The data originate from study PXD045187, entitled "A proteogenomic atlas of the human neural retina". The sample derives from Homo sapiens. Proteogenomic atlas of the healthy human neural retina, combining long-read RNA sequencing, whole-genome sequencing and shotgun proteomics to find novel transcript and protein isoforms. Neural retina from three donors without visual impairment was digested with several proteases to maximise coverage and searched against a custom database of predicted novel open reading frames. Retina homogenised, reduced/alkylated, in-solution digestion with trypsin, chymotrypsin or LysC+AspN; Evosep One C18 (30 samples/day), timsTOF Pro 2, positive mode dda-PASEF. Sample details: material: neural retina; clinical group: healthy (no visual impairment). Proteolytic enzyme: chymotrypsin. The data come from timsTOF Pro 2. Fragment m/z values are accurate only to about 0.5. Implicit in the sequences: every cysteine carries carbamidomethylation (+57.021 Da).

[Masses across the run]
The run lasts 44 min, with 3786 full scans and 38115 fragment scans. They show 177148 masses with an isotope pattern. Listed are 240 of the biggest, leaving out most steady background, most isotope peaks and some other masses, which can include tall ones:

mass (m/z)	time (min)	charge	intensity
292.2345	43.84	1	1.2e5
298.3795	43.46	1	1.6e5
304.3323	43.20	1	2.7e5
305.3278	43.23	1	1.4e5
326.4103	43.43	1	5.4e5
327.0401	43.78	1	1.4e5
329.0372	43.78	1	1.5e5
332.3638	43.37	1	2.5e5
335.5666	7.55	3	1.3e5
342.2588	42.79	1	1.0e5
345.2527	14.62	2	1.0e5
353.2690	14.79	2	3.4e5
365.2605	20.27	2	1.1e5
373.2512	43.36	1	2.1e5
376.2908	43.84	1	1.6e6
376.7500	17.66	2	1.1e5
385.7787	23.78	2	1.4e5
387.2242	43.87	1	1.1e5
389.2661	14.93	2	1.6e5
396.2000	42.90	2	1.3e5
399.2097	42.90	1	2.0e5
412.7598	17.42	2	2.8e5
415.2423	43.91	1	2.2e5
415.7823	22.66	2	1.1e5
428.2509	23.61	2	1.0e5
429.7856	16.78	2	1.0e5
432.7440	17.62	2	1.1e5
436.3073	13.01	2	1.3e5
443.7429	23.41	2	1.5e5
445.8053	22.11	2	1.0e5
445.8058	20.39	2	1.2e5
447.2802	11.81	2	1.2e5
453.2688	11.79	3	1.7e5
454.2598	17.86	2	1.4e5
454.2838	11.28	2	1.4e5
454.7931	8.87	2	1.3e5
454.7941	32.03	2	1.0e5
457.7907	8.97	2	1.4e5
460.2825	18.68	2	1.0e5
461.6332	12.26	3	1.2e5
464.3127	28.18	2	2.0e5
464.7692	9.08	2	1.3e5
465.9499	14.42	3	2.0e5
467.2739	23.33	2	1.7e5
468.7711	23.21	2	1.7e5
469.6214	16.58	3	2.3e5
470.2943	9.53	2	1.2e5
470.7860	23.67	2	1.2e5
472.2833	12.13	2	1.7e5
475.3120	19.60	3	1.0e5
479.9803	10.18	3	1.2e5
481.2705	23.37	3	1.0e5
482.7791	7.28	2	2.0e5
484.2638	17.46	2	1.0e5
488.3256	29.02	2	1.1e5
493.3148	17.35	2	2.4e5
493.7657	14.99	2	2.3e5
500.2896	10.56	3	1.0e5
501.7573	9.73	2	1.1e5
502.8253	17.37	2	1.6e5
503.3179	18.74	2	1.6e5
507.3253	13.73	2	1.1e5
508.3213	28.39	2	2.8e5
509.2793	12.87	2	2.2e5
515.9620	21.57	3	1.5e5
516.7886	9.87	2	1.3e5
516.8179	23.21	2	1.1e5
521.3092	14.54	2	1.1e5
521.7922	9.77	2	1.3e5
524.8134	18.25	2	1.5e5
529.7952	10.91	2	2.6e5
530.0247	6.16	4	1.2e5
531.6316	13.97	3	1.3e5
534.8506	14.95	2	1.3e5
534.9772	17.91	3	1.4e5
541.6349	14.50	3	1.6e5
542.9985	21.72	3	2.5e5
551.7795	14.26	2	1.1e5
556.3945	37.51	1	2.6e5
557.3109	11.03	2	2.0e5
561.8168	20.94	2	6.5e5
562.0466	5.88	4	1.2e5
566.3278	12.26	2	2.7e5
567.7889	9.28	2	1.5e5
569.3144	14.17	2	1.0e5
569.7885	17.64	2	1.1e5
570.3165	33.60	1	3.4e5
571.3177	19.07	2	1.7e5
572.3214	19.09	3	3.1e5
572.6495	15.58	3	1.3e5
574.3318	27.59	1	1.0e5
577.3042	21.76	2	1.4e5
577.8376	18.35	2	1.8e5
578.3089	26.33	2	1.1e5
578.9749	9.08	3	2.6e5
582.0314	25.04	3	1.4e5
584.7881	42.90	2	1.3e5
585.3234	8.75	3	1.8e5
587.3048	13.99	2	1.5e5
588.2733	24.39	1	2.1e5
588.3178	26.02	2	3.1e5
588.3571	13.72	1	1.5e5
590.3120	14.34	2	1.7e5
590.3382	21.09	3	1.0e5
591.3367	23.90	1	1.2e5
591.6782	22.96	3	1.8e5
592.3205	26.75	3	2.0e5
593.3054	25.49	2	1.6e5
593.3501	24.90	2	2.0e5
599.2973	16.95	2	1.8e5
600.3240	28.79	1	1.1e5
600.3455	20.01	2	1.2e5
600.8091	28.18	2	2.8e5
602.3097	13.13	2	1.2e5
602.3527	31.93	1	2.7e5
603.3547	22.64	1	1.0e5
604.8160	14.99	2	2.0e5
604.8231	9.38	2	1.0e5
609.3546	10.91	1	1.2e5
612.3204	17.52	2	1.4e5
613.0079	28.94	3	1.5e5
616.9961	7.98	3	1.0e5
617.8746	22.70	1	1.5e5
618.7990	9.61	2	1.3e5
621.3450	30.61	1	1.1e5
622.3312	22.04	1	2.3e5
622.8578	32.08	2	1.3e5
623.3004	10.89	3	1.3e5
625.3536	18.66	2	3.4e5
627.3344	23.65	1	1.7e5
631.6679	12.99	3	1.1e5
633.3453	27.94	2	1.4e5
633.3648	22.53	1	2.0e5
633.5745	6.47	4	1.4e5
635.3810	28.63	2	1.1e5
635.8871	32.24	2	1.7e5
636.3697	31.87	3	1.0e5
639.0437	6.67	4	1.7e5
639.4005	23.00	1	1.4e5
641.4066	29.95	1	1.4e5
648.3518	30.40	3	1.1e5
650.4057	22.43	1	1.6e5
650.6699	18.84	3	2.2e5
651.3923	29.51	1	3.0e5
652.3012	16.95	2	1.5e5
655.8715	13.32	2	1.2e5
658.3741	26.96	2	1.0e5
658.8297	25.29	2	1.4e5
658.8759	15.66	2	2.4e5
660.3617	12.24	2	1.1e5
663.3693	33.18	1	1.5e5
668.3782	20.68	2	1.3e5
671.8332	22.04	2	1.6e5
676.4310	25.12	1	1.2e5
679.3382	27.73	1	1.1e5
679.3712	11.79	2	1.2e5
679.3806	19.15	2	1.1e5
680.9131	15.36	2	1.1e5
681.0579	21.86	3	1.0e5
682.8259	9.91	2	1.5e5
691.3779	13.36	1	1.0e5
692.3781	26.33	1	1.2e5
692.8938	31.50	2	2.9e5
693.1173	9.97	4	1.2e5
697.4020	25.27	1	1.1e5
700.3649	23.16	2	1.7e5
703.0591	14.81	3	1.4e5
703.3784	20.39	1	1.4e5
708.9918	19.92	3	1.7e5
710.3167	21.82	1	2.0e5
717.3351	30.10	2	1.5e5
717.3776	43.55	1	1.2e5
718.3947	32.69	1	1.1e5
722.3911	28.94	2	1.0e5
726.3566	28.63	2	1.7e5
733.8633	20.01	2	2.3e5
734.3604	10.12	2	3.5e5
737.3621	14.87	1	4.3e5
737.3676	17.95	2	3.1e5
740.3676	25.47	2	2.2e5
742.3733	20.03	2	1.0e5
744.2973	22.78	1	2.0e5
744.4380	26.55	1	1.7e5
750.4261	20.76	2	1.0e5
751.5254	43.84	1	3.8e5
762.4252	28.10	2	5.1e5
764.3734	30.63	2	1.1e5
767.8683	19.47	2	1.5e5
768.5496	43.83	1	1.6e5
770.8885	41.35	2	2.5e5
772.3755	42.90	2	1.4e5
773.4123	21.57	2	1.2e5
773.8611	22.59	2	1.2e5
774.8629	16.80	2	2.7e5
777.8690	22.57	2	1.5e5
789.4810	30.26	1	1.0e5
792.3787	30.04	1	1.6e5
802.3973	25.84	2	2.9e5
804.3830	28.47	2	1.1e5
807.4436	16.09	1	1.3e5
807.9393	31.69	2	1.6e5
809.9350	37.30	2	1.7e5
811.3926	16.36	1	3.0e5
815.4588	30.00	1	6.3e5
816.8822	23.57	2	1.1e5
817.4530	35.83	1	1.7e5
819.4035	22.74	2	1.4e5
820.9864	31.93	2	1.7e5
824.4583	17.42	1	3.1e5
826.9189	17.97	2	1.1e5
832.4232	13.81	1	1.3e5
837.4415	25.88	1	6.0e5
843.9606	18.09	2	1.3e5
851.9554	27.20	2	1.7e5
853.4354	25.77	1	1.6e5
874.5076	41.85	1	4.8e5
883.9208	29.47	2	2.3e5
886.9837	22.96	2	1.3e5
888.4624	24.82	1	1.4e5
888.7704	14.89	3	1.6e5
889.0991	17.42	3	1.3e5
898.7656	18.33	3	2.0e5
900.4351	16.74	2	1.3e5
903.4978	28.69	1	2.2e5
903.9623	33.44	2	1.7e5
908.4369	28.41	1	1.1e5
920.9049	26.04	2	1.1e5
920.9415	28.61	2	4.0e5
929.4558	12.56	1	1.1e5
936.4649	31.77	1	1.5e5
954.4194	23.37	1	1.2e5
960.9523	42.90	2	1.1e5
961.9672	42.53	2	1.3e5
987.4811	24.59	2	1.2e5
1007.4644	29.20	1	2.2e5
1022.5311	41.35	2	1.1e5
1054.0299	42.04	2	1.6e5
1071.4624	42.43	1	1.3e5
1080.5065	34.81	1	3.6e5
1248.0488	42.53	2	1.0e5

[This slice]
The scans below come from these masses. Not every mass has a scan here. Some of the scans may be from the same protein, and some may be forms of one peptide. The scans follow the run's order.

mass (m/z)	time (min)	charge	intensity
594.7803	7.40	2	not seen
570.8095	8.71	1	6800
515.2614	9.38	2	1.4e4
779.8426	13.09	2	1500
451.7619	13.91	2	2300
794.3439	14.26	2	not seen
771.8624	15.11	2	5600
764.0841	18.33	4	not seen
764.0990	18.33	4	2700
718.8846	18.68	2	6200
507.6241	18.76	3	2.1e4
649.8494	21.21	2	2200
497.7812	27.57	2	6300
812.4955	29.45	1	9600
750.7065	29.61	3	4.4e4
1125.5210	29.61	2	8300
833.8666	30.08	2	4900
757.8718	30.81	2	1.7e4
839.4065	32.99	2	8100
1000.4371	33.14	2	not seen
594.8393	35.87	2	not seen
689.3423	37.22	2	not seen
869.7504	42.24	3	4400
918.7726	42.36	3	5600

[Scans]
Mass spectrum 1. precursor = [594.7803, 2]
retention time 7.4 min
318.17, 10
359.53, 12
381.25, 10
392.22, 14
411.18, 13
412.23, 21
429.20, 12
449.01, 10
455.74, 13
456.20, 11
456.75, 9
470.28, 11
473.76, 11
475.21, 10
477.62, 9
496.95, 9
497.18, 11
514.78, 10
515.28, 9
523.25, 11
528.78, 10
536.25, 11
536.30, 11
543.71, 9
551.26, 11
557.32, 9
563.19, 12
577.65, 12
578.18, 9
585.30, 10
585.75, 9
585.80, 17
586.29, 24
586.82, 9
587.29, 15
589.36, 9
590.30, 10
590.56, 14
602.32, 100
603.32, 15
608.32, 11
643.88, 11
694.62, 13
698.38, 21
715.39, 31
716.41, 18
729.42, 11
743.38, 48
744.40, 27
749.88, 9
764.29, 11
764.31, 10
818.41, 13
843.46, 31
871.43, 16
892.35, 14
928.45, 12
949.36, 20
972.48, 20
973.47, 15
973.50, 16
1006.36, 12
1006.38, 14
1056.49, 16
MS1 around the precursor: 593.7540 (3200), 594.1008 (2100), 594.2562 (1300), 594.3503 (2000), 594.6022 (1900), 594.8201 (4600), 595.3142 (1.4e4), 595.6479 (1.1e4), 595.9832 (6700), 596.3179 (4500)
Matches:
- SEEQLRQGQN [99%]
Matched peaks: 318.17 -> y3 or a3 | 429.20 -> y4-NH3 | 456.20 -> b4-H2O | 551.26 -> y9++ | 585.30 -> y5-NH3 | 585.80 -> precursor-H2O++ | 602.32 -> y5 | 603.32 -> y5 isotope | 698.38 -> y6-NH3 | 715.39 -> y6 | 716.41 -> y6 isotope | 743.38 -> b6 | 744.40 -> b6 isotope | 843.46 -> y7 | 871.43 -> b7 | 928.45 -> b8 | 972.48 -> y8 | 973.47 -> y8 isotope | 1056.49 -> b9

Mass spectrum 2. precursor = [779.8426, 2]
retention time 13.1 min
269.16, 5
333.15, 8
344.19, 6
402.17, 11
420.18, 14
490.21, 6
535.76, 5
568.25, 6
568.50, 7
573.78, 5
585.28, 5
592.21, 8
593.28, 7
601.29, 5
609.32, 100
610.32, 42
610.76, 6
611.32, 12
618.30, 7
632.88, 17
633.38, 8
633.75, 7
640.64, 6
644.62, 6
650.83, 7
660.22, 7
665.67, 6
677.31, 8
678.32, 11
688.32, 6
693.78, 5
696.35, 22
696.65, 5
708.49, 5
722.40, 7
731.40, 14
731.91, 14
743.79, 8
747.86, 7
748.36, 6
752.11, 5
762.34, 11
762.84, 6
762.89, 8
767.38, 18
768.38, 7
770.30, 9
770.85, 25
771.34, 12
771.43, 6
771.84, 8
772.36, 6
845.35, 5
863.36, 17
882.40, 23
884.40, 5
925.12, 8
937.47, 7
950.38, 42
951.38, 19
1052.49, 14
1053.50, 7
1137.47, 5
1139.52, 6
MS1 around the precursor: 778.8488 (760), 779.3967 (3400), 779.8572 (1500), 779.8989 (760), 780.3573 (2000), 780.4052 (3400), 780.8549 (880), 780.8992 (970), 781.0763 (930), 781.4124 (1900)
Matches:
- M[+15.9949]GQSSGLDASPPASTH [99%]
Matched peaks: 333.15 -> b3 | 344.19 -> y3 | 402.17 -> b4-H2O | 420.18 -> b4 | 490.21 -> b5-NH3 | 609.32 -> y6 | 610.32 -> y6 isotope | 660.22 -> b7-NH3 | 677.31 -> b7 | 696.35 -> y7 | 767.38 -> y8 | 768.38 -> y8 isotope | 770.85 -> precursor-H2O++ | 845.35 -> b9-H2O | 863.36 -> b9 | 882.40 -> y9 | 950.38 -> b10 | 951.38 -> b10 isotope | 1052.49 -> y11 | 1053.50 -> y11 isotope | 1139.52 -> y12

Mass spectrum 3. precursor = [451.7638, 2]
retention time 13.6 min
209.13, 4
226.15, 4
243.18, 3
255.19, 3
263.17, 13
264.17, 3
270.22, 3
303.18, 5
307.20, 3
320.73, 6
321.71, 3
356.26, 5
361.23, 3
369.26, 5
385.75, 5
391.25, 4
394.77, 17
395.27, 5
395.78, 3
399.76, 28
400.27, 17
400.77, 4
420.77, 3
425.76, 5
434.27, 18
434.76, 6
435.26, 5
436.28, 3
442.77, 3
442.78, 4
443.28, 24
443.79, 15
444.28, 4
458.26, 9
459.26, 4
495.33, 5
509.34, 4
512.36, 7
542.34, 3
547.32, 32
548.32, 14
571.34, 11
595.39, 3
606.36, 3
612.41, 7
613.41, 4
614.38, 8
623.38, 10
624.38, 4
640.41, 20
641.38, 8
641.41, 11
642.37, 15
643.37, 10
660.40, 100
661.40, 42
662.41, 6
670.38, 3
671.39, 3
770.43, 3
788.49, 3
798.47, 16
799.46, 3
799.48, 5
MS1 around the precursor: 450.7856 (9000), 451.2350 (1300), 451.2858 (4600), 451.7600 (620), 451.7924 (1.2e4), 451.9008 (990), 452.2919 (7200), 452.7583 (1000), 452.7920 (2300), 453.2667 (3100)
Matches:
- NKLRQPF [99%]
Matched peaks: 226.15 -> b2-NH3 | 243.18 -> b2 | 263.17 -> y2 | 356.26 -> b3 | 391.25 -> y3 | 394.77 -> y6++ | 495.33 -> b4-NH3 | 512.36 -> b4 | 547.32 -> y4 | 548.32 -> y4 isotope | 612.41 -> a5 | 623.38 -> b5-NH3 | 624.38 -> b5-NH3 isotope | 640.41 -> b5 | 641.38 -> b5 isotope | 642.37 -> y5-H2O | 660.40 -> y5 | 661.40 -> y5 isotope | 788.49 -> y6

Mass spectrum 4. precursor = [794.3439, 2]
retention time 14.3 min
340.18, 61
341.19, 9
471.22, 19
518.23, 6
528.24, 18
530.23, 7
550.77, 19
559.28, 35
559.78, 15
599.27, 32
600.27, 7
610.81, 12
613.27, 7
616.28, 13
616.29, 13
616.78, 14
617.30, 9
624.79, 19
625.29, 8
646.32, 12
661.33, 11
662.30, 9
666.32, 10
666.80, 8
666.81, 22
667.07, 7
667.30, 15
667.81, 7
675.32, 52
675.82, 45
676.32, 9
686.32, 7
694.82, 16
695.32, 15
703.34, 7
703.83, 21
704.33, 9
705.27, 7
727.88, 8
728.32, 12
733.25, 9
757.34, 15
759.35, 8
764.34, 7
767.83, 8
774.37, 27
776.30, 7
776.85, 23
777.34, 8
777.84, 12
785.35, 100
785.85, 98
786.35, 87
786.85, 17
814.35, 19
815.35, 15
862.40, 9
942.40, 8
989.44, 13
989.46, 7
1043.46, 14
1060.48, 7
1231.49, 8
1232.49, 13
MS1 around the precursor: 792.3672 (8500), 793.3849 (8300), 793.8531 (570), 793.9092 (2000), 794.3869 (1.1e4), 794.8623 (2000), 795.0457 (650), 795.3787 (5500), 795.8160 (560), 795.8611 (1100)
Matches:
- QMGSNKGASQAGMTGY [99%]
Matched peaks: 340.18 -> y3 | 471.22 -> y4 | 518.23 -> b5 | 528.24 -> y5 | 559.28 -> b12++ | 599.27 -> y6 | 600.27 -> y6 isotope | 624.79 -> b13++ | 646.32 -> b6 | 675.32 -> a7 or b14++ | 686.32 -> b7-NH3 | 703.34 -> b7 | 703.83 -> b15++ | 757.34 -> b8-NH3 | 774.37 -> b8 | 785.35 -> precursor-H2O++ | 814.35 -> y8 | 942.40 -> y10 | 989.44 -> b10 | 1043.46 -> b11-NH3 | 1060.48 -> b11 | 1231.49 -> b13-NH3

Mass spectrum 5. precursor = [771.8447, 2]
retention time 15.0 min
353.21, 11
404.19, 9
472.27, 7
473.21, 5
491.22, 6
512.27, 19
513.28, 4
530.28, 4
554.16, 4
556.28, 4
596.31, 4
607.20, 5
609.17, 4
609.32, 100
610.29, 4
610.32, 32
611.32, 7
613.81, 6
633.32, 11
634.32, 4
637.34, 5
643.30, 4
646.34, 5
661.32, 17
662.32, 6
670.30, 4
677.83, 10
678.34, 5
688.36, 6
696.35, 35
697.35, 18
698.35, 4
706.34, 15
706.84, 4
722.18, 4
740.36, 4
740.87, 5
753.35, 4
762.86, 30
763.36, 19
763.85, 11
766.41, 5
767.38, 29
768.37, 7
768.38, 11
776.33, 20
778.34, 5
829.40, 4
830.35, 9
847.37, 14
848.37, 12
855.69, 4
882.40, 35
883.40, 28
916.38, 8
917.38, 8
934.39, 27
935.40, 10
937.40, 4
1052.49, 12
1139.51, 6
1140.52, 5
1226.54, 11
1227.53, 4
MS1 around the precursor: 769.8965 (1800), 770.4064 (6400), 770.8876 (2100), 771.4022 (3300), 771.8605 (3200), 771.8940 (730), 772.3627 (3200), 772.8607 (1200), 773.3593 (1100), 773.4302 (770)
Relative to scan 2, the neutral mass is about 16.00 Da lighter. Shared peaks include scan 2's y6, y7, y8, y9, y11 and y12. Moved by the same mass: scan 2's b4 to 404.19, b7 to 661.32, b9 to 847.37, b10 to 934.39.
Matches:
- MGQSSGLDASPPASTH [99%]
Matched peaks: 404.19 -> b4 | 491.22 -> b5 | 512.27 -> y5 | 513.28 -> y5 isotope | 530.28 -> b6-H2O | 609.32 -> y6 | 610.29 -> y6 isotope | 613.81 -> y13++ | 633.32 -> a7 | 643.30 -> b7-H2O | 661.32 -> b7 | 662.32 -> b7 isotope | 677.83 -> y14++ | 678.34 -> y7-H2O | 696.35 -> y7 | 697.35 -> y7 isotope | 706.34 -> y15++ | 762.86 -> precursor-H2O++ | 767.38 -> y8 | 768.37 -> y8 isotope | 776.33 -> b8 | 829.40 -> b9-H2O | 830.35 -> b9-NH3 | 847.37 -> b9 | 882.40 -> y9 | 916.38 -> b10-H2O | 917.38 -> b10-NH3 | 934.39 -> b10 | 935.40 -> b10 isotope | 1052.49 -> y11 | 1139.51 -> y12 | 1140.52 -> y12 isotope | 1226.54 -> y13 | 1227.53 -> y13 isotope

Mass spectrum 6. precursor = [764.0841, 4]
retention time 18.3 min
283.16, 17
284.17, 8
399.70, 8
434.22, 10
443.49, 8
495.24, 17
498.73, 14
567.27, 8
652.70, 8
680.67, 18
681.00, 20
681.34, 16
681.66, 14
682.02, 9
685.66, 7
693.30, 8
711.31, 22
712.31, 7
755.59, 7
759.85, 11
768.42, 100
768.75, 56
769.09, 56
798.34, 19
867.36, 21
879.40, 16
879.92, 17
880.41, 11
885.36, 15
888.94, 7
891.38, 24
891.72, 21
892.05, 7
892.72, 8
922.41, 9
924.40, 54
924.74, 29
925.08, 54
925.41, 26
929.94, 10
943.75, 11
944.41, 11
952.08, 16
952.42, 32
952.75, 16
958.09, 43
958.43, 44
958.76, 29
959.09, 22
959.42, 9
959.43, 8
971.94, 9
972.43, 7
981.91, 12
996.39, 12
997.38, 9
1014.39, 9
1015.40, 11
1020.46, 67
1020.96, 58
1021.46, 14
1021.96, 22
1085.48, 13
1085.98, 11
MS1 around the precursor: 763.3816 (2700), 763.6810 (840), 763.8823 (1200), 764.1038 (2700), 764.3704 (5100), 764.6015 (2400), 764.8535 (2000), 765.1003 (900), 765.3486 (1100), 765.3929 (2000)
Matches:
- HVEETDSSEPVVEDERLHHDTDDVTY [90%]
Matched peaks: 283.16 -> y2 | 399.70 -> b7++ | 443.49 -> b8++ | 495.24 -> b4 | 681.00 -> y17+++ | 693.30 -> b6-H2O | 711.31 -> b6 | 712.31 -> b6 isotope | 759.85 -> precursor-H2O++++ | 768.42 -> b14-H2O++ | 798.34 -> b7 | 867.36 -> b8-H2O | 885.36 -> b8 | 922.41 -> y15++ | 924.40 -> b24+++ | 958.43 -> b25+++ | 971.94 -> y16++ | 996.39 -> b9-H2O | 997.38 -> b9-H2O isotope | 1014.39 -> b9 | 1020.46 -> y17++ | 1085.48 -> y18++ or y9-NH3

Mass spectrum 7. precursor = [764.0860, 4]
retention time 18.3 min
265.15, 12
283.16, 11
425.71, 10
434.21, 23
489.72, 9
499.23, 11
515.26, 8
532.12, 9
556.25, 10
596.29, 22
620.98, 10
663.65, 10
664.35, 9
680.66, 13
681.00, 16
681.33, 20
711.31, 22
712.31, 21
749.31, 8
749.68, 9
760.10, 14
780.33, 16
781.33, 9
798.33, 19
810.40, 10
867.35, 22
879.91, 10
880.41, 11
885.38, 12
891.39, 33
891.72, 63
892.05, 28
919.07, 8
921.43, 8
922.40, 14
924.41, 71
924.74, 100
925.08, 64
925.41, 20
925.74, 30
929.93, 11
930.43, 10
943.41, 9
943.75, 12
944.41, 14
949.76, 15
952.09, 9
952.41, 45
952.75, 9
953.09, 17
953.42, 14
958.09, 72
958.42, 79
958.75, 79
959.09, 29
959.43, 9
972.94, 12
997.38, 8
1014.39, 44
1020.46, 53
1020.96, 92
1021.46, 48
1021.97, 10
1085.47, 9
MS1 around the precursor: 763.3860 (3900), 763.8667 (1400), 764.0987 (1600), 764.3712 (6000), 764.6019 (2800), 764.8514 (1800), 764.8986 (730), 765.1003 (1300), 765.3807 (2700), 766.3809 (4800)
Same precursor as scan 6 and at about the same time. The peaks in common include that scan's b6, b7, b8, b9, b24+++, b25+++, y2 and y15++.
Matches:
- HVEETDSSEPVVEDERLHHDTDDVTY [90%]
Matched peaks: 265.15 -> y2-H2O | 283.16 -> y2 | 556.25 -> b10++ | 596.29 -> b5 | 711.31 -> b6 | 780.33 -> b7-H2O | 781.33 -> b7-H2O isotope | 798.33 -> b7 | 810.40 -> y7-H2O | 867.35 -> b8-H2O | 885.38 -> b8 | 891.72 -> b23+++ | 922.40 -> y15++ | 924.74 -> b24+++ | 958.42 -> b25+++ | 997.38 -> b9-NH3 | 1014.39 -> b9 | 1020.96 -> y17++

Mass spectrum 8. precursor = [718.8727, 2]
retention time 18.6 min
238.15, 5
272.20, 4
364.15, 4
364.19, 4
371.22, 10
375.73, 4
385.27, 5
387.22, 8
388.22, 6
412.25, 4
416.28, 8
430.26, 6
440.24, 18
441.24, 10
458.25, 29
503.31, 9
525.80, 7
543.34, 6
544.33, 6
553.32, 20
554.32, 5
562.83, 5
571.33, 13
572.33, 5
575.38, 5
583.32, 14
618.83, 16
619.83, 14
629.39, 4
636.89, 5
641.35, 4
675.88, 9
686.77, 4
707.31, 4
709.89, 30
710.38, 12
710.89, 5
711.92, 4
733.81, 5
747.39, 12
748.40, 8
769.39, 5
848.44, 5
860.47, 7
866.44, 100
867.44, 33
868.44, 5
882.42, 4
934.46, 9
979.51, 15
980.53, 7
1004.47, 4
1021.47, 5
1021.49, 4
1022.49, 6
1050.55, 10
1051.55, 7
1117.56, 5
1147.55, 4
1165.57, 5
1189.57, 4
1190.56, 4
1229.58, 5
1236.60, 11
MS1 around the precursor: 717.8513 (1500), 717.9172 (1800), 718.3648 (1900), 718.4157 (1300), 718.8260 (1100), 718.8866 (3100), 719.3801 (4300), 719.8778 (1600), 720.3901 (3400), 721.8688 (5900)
Matches:
- SLADALPEHSPAKT [99%]
Matched peaks: 272.20 -> b3 | 385.27 -> y7++ | 387.22 -> b4 | 416.28 -> y4 | 430.26 -> a5 | 440.24 -> b5-H2O | 458.25 -> b5 | 503.31 -> y5 | 525.80 -> y10++ | 543.34 -> a6 | 553.32 -> b6-H2O | 571.33 -> b6 | 572.33 -> b6 isotope | 583.32 -> y11++ | 618.83 -> y12++ | 709.89 -> precursor-H2O++ | 848.44 -> y8-H2O | 866.44 -> y8 | 867.44 -> y8 isotope | 934.46 -> b9 | 979.51 -> y9 | 980.53 -> y9 isotope | 1021.47 -> b10 | 1050.55 -> y10 | 1051.55 -> y10 isotope | 1147.55 -> y11-H2O | 1165.57 -> y11 | 1189.57 -> b12 | 1236.60 -> y12

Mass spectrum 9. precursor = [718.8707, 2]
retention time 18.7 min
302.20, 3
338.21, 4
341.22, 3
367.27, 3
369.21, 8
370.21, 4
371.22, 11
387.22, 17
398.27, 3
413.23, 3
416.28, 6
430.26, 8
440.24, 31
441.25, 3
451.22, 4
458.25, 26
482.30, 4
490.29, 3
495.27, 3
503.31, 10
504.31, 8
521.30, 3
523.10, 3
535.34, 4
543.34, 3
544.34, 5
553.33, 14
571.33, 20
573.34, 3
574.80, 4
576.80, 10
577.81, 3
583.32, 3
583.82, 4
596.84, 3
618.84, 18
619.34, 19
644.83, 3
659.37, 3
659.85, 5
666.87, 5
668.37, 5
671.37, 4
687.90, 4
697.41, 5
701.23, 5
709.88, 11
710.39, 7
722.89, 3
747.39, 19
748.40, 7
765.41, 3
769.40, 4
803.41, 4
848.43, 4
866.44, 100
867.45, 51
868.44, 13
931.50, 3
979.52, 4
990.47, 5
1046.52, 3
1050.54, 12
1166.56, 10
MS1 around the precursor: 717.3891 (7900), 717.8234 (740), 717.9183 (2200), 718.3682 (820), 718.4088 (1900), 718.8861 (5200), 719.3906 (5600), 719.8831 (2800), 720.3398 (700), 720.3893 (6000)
The same precursor as scan 8 and at about the same time. The peaks in common include that scan's b6, y4, y5, y8, y9, y10, y11++ and y12++.
Matches:
- SLADALPEHSPAKT [99%]
Matched peaks: 302.20 -> y3-NH3 | 369.21 -> b4-H2O | 387.22 -> b4 | 398.27 -> y4-H2O | 416.28 -> y4 | 430.26 -> a5 | 440.24 -> b5-H2O | 458.25 -> b5 | 490.29 -> y9++ | 503.31 -> y5 | 543.34 -> a6 | 553.33 -> b6-H2O | 571.33 -> b6 | 583.32 -> y11++ | 618.84 -> y12++ | 668.37 -> b7 | 709.88 -> precursor-H2O++ | 848.43 -> y8-H2O | 866.44 -> y8 | 867.45 -> y8 isotope | 979.52 -> y9 | 1050.54 -> y10

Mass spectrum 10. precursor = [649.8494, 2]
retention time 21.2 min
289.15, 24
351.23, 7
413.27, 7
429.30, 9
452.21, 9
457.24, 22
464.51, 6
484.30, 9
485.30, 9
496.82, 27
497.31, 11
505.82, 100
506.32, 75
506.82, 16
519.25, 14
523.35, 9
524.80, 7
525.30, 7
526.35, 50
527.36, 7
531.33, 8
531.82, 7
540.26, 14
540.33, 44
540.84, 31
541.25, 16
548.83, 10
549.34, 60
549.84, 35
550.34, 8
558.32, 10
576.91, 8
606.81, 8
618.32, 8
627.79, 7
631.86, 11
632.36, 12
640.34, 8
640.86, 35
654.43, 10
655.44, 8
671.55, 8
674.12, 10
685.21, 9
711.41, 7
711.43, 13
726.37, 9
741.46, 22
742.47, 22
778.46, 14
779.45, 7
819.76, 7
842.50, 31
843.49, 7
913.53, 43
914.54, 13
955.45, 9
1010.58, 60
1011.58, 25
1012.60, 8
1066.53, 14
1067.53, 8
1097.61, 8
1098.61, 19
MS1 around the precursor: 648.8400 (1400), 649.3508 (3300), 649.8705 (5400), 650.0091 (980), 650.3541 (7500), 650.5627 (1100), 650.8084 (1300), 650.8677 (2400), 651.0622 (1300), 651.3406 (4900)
Matches:
- SNSPATSKPPVTL [99%]
Matched peaks: 289.15 -> b3 | 429.30 -> y4 | 457.24 -> b5 | 484.30 -> b10++ | 505.82 -> y10++ | 526.35 -> y5 | 527.36 -> y5 isotope | 540.26 -> b6-H2O | 549.34 -> y11++ | 558.32 -> b6 | 640.86 -> precursor-H2O++ | 654.43 -> y6 | 741.46 -> y7 | 842.50 -> y8 | 843.49 -> y8 isotope | 913.53 -> y9 | 914.54 -> y9 isotope | 1010.58 -> y10 | 1011.58 -> y10 isotope | 1066.53 -> b11 | 1067.53 -> b11 isotope | 1097.61 -> y11

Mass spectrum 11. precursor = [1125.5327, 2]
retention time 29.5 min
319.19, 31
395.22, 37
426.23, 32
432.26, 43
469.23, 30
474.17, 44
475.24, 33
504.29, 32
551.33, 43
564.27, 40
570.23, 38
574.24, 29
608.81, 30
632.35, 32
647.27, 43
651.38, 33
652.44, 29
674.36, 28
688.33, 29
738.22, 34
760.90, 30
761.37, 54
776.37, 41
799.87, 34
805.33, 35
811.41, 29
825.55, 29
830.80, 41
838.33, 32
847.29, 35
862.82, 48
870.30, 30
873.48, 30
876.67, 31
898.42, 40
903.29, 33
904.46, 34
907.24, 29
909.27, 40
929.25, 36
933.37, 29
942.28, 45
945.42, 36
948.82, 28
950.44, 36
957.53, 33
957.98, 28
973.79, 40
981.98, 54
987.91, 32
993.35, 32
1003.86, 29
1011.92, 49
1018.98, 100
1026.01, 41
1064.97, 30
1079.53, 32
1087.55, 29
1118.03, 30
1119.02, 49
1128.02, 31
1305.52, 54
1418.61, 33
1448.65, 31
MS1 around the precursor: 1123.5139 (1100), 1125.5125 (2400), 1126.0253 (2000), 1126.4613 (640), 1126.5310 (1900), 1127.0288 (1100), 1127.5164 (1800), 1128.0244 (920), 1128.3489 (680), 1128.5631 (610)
Matches:
- VNHPQVSALLGEEDEEALHY [65%]
- HCSVYGKAFSQSSQLTPPQQ [10%]
- other [25%]
The fragments do not clearly separate these candidates.
Matched peaks (best match): 319.19 -> y2 | 432.26 -> y3 | 632.35 -> y5 | 688.33 -> b13++ | 761.37 -> y6 | 950.44 -> y17++ | 1018.98 -> y18++

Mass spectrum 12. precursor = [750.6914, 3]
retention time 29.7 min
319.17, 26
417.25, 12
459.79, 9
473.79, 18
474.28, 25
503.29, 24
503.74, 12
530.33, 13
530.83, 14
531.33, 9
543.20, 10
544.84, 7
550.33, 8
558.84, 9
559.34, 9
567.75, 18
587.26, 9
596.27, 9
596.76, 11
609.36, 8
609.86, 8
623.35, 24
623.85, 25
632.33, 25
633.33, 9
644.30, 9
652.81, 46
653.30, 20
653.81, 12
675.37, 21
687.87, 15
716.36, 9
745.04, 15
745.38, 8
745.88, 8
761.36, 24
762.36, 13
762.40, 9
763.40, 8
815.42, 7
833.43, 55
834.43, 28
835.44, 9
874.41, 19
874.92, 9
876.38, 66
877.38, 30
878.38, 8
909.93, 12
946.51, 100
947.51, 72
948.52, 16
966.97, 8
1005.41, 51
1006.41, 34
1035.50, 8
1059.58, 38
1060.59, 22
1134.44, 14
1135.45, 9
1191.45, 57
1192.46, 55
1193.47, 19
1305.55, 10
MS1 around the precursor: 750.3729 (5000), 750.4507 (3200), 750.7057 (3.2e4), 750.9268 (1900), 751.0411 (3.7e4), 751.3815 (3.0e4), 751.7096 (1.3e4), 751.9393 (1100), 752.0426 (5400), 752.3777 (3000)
Matches:
- VNHPQVSALLGEEDEEALHY [99%]
Matched peaks: 319.17 -> y2 | 417.25 -> b8++ | 473.79 -> b9++ | 503.29 -> y4 | 530.33 -> b10++ | 558.84 -> b11++ | 567.75 -> y9++ | 587.26 -> y10-H2O++ | 596.27 -> y10++ | 623.35 -> b12++ | 632.33 -> y5 | 633.33 -> y5 isotope | 652.81 -> y11++ | 675.37 -> b6 | 687.87 -> b13++ | 761.36 -> y6 | 815.42 -> b8-H2O | 833.43 -> b8 | 834.43 -> b8 isotope | 874.41 -> b16++ | 876.38 -> y7 | 877.38 -> y7 isotope | 909.93 -> b17++ | 946.51 -> b9 | 947.51 -> b9 isotope | 1005.41 -> y8 | 1006.41 -> y8 isotope | 1035.50 -> b19++ | 1059.58 -> b10 | 1060.59 -> b10 isotope | 1134.44 -> y9 | 1135.45 -> y9 isotope | 1191.45 -> y10

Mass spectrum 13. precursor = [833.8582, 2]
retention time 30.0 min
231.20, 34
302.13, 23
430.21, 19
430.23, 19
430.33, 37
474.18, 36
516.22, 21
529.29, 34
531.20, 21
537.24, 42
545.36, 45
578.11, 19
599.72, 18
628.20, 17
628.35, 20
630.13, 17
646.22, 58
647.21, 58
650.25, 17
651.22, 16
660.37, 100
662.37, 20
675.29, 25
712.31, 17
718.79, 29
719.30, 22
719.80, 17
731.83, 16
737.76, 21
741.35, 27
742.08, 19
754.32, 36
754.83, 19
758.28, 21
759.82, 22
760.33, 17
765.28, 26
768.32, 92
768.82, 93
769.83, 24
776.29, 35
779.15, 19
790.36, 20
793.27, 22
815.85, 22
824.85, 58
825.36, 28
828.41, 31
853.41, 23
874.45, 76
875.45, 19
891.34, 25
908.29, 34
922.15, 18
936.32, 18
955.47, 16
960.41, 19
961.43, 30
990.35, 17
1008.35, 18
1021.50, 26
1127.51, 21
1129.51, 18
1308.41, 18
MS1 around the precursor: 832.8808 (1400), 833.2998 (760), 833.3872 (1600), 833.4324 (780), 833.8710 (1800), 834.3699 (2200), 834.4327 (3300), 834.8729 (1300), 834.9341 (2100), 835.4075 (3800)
Matches:
- DADGDGDFDVDDAKVL [99%]
Matched peaks: 231.20 -> y2 | 302.13 -> b3 | 430.33 -> y4 | 474.18 -> b5 | 531.20 -> b6 | 545.36 -> y5 | 628.20 -> b7-H2O | 646.22 -> b7 | 660.37 -> y6 | 718.79 -> b14++ | 765.28 -> a8 | 768.32 -> b15++ | 776.29 -> y15++ | 793.27 -> b8 | 824.85 -> precursor-H2O++ | 874.45 -> y8 | 875.45 -> y8 isotope | 908.29 -> b9 | 1021.50 -> y9 | 1308.41 -> b13

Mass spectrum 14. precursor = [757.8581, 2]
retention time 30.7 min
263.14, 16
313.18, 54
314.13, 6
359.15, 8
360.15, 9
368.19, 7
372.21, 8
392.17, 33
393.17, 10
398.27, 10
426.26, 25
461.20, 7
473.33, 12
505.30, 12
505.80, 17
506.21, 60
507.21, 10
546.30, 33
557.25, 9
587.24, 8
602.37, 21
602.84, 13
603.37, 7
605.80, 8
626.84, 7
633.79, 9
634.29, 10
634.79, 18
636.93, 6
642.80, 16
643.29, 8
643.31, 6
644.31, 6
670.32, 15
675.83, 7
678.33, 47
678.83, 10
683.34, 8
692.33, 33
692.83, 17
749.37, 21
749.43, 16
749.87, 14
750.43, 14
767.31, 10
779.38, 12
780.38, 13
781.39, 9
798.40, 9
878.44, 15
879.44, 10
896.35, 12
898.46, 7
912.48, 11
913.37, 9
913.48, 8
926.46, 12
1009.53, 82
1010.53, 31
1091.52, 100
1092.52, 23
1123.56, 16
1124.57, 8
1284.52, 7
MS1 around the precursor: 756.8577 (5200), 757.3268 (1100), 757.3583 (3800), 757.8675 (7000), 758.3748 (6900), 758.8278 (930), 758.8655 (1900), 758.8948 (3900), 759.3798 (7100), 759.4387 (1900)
Matches:
- FDENPYFENKVL [99%]
Matched peaks: 263.14 -> b2 | 359.15 -> y3 | 392.17 -> b3 | 393.17 -> b3 isotope | 473.33 -> y4 | 505.30 -> y8++ | 506.21 -> b4 | 507.21 -> b4 isotope | 602.37 -> y5 | 626.84 -> y10++ | 642.80 -> b10++ | 692.33 -> b11++ | 749.43 -> y6 | 896.35 -> b7-NH3 | 912.48 -> y7 | 1009.53 -> y8 | 1010.53 -> y8 isotope | 1123.56 -> y9 | 1124.57 -> y9 isotope | 1284.52 -> b10

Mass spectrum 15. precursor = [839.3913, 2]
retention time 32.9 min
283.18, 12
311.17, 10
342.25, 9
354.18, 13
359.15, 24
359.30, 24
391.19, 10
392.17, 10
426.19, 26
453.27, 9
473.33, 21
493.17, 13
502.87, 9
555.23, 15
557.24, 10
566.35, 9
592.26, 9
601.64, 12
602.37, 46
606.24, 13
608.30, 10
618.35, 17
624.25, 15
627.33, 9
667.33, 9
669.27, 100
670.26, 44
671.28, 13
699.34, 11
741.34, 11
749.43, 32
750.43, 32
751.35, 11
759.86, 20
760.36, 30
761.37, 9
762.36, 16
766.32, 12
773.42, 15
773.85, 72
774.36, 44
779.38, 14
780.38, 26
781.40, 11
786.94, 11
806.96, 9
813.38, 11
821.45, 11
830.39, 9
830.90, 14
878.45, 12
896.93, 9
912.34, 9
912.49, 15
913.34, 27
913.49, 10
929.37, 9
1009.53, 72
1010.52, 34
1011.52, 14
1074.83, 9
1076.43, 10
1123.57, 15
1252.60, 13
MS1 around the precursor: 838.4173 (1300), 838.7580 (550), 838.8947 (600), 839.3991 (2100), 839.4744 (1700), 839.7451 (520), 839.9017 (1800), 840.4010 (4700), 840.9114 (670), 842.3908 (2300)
Relative to scan 14, the neutral mass is about 163.07 Da heavier. Recurring here: scan 14's y3, y4, y5, y6, y7, y8 and y9. Moved by the same mass, divided by the ion's charge: scan 14's b2 to 426.19 (b3 here), b3 to 555.23 (b4 here), b4 to 669.27 (b5 here), b11++ to 773.85 (b12++ here).
Matches:
- YFDENPYFENKVL [99%]
Matched peaks: 283.18 -> a2 | 311.17 -> b2 | 342.25 -> y3-NH3 | 359.30 -> y3 | 426.19 -> b3 | 473.33 -> y4 | 555.23 -> b4 | 602.37 -> y5 | 669.27 -> b5 | 670.26 -> b5 isotope | 749.43 -> y6 | 766.32 -> b6 | 773.85 -> b12++ | 830.39 -> precursor-H2O++ | 912.34 -> b7-NH3 | 912.49 -> y7 | 929.37 -> b7 | 1009.53 -> y8 | 1010.52 -> y8 isotope | 1076.43 -> b8 | 1123.57 -> y9 | 1252.60 -> y10

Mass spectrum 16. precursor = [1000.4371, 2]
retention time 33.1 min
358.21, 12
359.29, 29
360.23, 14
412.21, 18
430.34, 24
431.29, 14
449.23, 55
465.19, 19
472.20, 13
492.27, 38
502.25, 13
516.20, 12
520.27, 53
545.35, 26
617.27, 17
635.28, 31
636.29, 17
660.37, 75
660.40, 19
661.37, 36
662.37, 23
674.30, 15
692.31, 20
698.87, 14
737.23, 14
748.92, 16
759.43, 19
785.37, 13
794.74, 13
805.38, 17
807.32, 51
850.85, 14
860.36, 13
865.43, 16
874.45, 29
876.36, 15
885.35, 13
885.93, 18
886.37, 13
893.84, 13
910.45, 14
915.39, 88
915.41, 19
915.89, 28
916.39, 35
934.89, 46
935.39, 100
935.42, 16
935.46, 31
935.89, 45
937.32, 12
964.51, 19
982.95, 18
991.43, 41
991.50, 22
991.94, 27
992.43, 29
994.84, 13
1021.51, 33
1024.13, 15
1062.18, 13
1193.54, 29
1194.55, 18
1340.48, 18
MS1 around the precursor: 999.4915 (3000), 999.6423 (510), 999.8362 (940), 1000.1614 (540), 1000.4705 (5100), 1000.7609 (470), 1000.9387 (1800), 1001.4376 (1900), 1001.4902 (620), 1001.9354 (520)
Relative to scan 13, the neutral mass is about 333.16 Da heavier. The peaks in common include scan 13's y4, y5, y6, y8 and y9. Shifted by that mass, divided by the ion's charge: scan 13's b3 to 635.28 (b6 here), b5 to 807.32 (b8 here), b15++ to 934.89 (b18++ here).
Matches:
- GIYDADGDGDFDVDDAKVL [99%]
Matched peaks: 359.29 -> y3 | 412.21 -> y4-H2O | 430.34 -> y4 | 449.23 -> b4 | 492.27 -> a5 | 502.25 -> b5-H2O | 520.27 -> b5 | 545.35 -> y5 | 617.27 -> b6-H2O | 635.28 -> b6 | 660.37 -> y6 | 674.30 -> b7-H2O | 692.31 -> b7 | 759.43 -> y7 | 807.32 -> b8 | 874.45 -> y8 | 915.39 -> y17++ | 934.89 -> b18++ | 991.43 -> precursor-H2O++ | 1021.51 -> y9 | 1193.54 -> y11 | 1194.55 -> y11 isotope | 1340.48 -> b13

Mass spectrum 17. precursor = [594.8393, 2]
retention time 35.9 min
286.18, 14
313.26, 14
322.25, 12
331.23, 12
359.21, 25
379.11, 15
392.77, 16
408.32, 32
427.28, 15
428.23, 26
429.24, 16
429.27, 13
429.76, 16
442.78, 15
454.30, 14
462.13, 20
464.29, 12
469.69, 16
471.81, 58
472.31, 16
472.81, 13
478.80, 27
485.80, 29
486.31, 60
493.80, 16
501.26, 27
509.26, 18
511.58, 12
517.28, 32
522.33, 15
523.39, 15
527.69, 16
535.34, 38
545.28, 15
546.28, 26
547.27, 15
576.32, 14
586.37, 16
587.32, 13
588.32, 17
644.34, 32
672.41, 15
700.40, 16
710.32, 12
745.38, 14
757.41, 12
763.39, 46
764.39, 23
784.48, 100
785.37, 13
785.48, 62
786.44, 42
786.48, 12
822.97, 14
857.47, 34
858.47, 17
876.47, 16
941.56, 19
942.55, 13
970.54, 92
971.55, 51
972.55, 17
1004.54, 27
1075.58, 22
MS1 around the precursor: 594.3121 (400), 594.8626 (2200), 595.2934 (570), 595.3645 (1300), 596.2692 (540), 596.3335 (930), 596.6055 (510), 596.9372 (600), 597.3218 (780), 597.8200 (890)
Matches:
- IAKIPNFWVT [99%]
Matched peaks: 313.26 -> b3 | 408.32 -> b4-H2O | 523.39 -> b5 | 535.34 -> b9++ | 745.38 -> y6-H2O | 763.39 -> y6 | 764.39 -> y6 isotope | 784.48 -> b7 | 785.37 -> b7 isotope | 876.47 -> y7 | 970.54 -> b8 | 971.55 -> b8 isotope | 1004.54 -> y8 | 1075.58 -> y9

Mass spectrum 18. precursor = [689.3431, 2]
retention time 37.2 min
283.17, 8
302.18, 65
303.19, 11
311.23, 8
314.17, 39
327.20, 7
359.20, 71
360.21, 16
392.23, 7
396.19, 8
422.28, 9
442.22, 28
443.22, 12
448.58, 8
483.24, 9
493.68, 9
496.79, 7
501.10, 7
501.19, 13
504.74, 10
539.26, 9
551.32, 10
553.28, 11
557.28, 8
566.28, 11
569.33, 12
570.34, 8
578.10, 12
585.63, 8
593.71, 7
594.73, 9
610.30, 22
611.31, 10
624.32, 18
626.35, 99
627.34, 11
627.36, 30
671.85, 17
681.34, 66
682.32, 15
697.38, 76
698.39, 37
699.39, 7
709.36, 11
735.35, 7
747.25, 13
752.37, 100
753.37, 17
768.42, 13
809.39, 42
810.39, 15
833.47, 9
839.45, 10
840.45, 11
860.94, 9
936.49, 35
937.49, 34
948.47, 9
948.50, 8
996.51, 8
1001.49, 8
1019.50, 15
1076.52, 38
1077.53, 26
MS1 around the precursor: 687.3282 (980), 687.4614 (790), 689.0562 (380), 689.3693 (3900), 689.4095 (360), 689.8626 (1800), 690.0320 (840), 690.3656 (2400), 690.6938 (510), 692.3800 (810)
Matches:
- GAPTDPAAAGPLGPW [99%]
Matched peaks: 302.18 -> y2 | 327.20 -> b4 | 359.20 -> y3 | 360.21 -> y3 isotope | 442.22 -> b5 | 539.26 -> b6 | 551.32 -> y5-H2O | 569.33 -> y5 | 610.30 -> b7 | 611.31 -> b7 isotope | 626.35 -> y6 | 627.34 -> y6 isotope | 681.34 -> b8 | 682.32 -> b8 isotope | 697.38 -> y7 | 698.39 -> y7 isotope | 735.35 -> b9-NH3 | 752.37 -> b9 | 753.37 -> b9 isotope | 768.42 -> y8 | 809.39 -> b10 | 810.39 -> b10 isotope | 839.45 -> y9 | 936.49 -> y10 | 1001.49 -> b12-H2O | 1019.50 -> b12 | 1076.52 -> b13 | 1077.53 -> b13 isotope

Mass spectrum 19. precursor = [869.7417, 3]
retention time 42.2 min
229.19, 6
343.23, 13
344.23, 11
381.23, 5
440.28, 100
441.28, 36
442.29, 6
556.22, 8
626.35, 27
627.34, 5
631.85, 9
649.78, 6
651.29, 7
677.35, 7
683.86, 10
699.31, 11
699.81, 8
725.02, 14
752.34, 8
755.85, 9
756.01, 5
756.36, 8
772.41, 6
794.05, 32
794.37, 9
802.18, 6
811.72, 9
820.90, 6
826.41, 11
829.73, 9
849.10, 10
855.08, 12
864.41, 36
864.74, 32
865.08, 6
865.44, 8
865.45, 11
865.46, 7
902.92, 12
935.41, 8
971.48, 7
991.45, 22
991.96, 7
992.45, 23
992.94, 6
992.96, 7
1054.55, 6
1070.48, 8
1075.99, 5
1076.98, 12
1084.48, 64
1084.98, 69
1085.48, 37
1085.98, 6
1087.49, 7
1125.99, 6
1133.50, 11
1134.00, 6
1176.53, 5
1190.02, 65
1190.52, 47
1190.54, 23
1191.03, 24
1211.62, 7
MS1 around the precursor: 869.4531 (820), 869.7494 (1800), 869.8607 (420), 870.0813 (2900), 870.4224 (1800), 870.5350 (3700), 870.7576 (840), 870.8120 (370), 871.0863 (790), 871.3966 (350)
Matches:
- TDHSDAGADELGEVIKDDIWPNPL [99%]
Matched peaks: 229.19 -> y2 | 343.23 -> y3 | 440.28 -> y4 | 556.22 -> b5 | 626.35 -> y5 | 649.78 -> b13++ | 699.31 -> b14++ | 755.85 -> b15++ or b21+++ | 794.05 -> b22+++ | 826.41 -> b23+++ | 935.41 -> b18++ | 991.45 -> b19++ or y18++ | 1084.98 -> b20++ | 1133.50 -> b21++ | 1190.02 -> b22++

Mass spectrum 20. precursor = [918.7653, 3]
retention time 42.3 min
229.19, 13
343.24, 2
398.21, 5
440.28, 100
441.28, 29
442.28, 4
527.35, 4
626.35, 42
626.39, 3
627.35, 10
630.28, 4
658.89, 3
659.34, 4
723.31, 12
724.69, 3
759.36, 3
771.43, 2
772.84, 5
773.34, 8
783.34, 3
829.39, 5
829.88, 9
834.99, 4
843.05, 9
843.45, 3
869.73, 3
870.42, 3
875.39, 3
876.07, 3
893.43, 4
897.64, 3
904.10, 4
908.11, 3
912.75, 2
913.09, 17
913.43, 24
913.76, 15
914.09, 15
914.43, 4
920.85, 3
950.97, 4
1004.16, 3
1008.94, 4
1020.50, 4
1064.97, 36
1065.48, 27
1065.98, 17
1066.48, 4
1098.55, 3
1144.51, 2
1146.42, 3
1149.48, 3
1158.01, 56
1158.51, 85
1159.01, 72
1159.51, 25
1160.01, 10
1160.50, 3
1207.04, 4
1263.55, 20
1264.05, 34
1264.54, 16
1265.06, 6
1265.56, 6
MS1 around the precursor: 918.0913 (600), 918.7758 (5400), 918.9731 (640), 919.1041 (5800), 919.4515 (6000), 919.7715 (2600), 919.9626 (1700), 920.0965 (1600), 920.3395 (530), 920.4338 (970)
Relative to scan 19, this peptide measures about 147.07 Da heavier. The peaks in common include scan 19's y2, y3, y4 and y5. Shifted by that mass, divided by the ion's charge: that scan's b13++ to 723.31 (b14++ here), b14++ to 772.84 (b15++ here), b20++ to 1158.51 (b21++ here), b22++ to 1264.05 (b23++ here), b22+++ to 843.05 (b23+++ here).
Matches:
- FTDHSDAGADELGEVIKDDIWPNPL [99%]
Matched peaks: 229.19 -> y2 | 343.24 -> y3 | 440.28 -> y4 | 441.28 -> y4 isotope | 626.35 -> y5 | 630.28 -> b12++ | 658.89 -> b13++ | 723.31 -> b14++ | 772.84 -> b15++ | 829.39 -> b16++ | 843.05 -> b23+++ | 893.43 -> b17++ | 913.09 -> precursor-H2O+++ | 950.97 -> b18++ | 1064.97 -> b20++ | 1146.42 -> b11 | 1158.51 -> b21++ | 1264.05 -> b23++

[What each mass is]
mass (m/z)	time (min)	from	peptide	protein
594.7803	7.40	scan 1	SEEQLRQGQN	TAGLN3
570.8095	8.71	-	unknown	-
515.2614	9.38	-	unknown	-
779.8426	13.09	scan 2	M[+15.9949]GQSSGLDASPPASTH	PCBP3
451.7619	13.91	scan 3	NKLRQPF	SET (or a close relative)
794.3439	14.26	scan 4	QMGSNKGASQAGMTGY	TAGLN3
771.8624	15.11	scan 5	MGQSSGLDASPPASTH	PCBP3
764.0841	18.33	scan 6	HVEETDSSEPVVEDERLHHDTDDVTY	ASPH
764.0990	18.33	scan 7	HVEETDSSEPVVEDERLHHDTDDVTY	ASPH
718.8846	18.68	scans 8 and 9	SLADALPEHSPAKT	MAPK1IP1L
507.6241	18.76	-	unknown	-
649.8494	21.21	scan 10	SNSPATSKPPVTL	PCBP3
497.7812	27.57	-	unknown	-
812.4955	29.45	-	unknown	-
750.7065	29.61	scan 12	VNHPQVSALLGEEDEEALHY	SET
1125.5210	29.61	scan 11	VNHPQVSALLGEEDEEALHY (uncertain)	SET, if the peptide is right
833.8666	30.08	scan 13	DADGDGDFDVDDAKVL	ASPH (or a close relative)
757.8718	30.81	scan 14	FDENPYFENKVL	SET
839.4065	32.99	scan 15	YFDENPYFENKVL	SET
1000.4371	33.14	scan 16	GIYDADGDGDFDVDDAKVL	ASPH (or a close relative)
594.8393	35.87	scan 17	IAKIPNFWVT	SET
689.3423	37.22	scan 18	GAPTDPAAAGPLGPW	MAPK1IP1L
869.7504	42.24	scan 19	TDHSDAGADELGEVIKDDIWPNPL	SET
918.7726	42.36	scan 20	FTDHSDAGADELGEVIKDDIWPNPL	SET

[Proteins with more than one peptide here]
- Scans 1 and 4: 2 peptides of Transgelin-3 (TAGLN3, Q9UI15). These scans cover residues 163-172 and 177-192 of its 199 residues.
- Scans 2, 5 and 10: 2 peptides of Poly(rC)-binding protein 3 (PCBP3, P57721). These scans cover residues 120-132 and 281-296 of its 371 residues.
- Scans 3, 12, 14, 15, 17, 19 and 20: 7 peptides of Protein SET (SET, Q01105). These scans cover residues 74-80, 88-97, 100-119, 140-152 and 206-230 of its 290 residues. 1 of the peptides could also come from a close relative. Scan 11 may belong here too.
- Scans 6, 7, 13 and 16: 3 peptides of Isoform 11 of Aspartyl/asparaginyl beta-hydroxylase (ASPH, Q12797-11). These scans cover residues 88-106 and 213-238 of its 294 residues. 2 of the peptides could also come from a close relative.
- Scans 8, 9 and 18: 2 peptides of MAPK-interacting and spindle-stabilizing protein-like (MAPK1IP1L, Q8NDC0). These scans cover residues 6-19 and 131-145 of its 245 residues.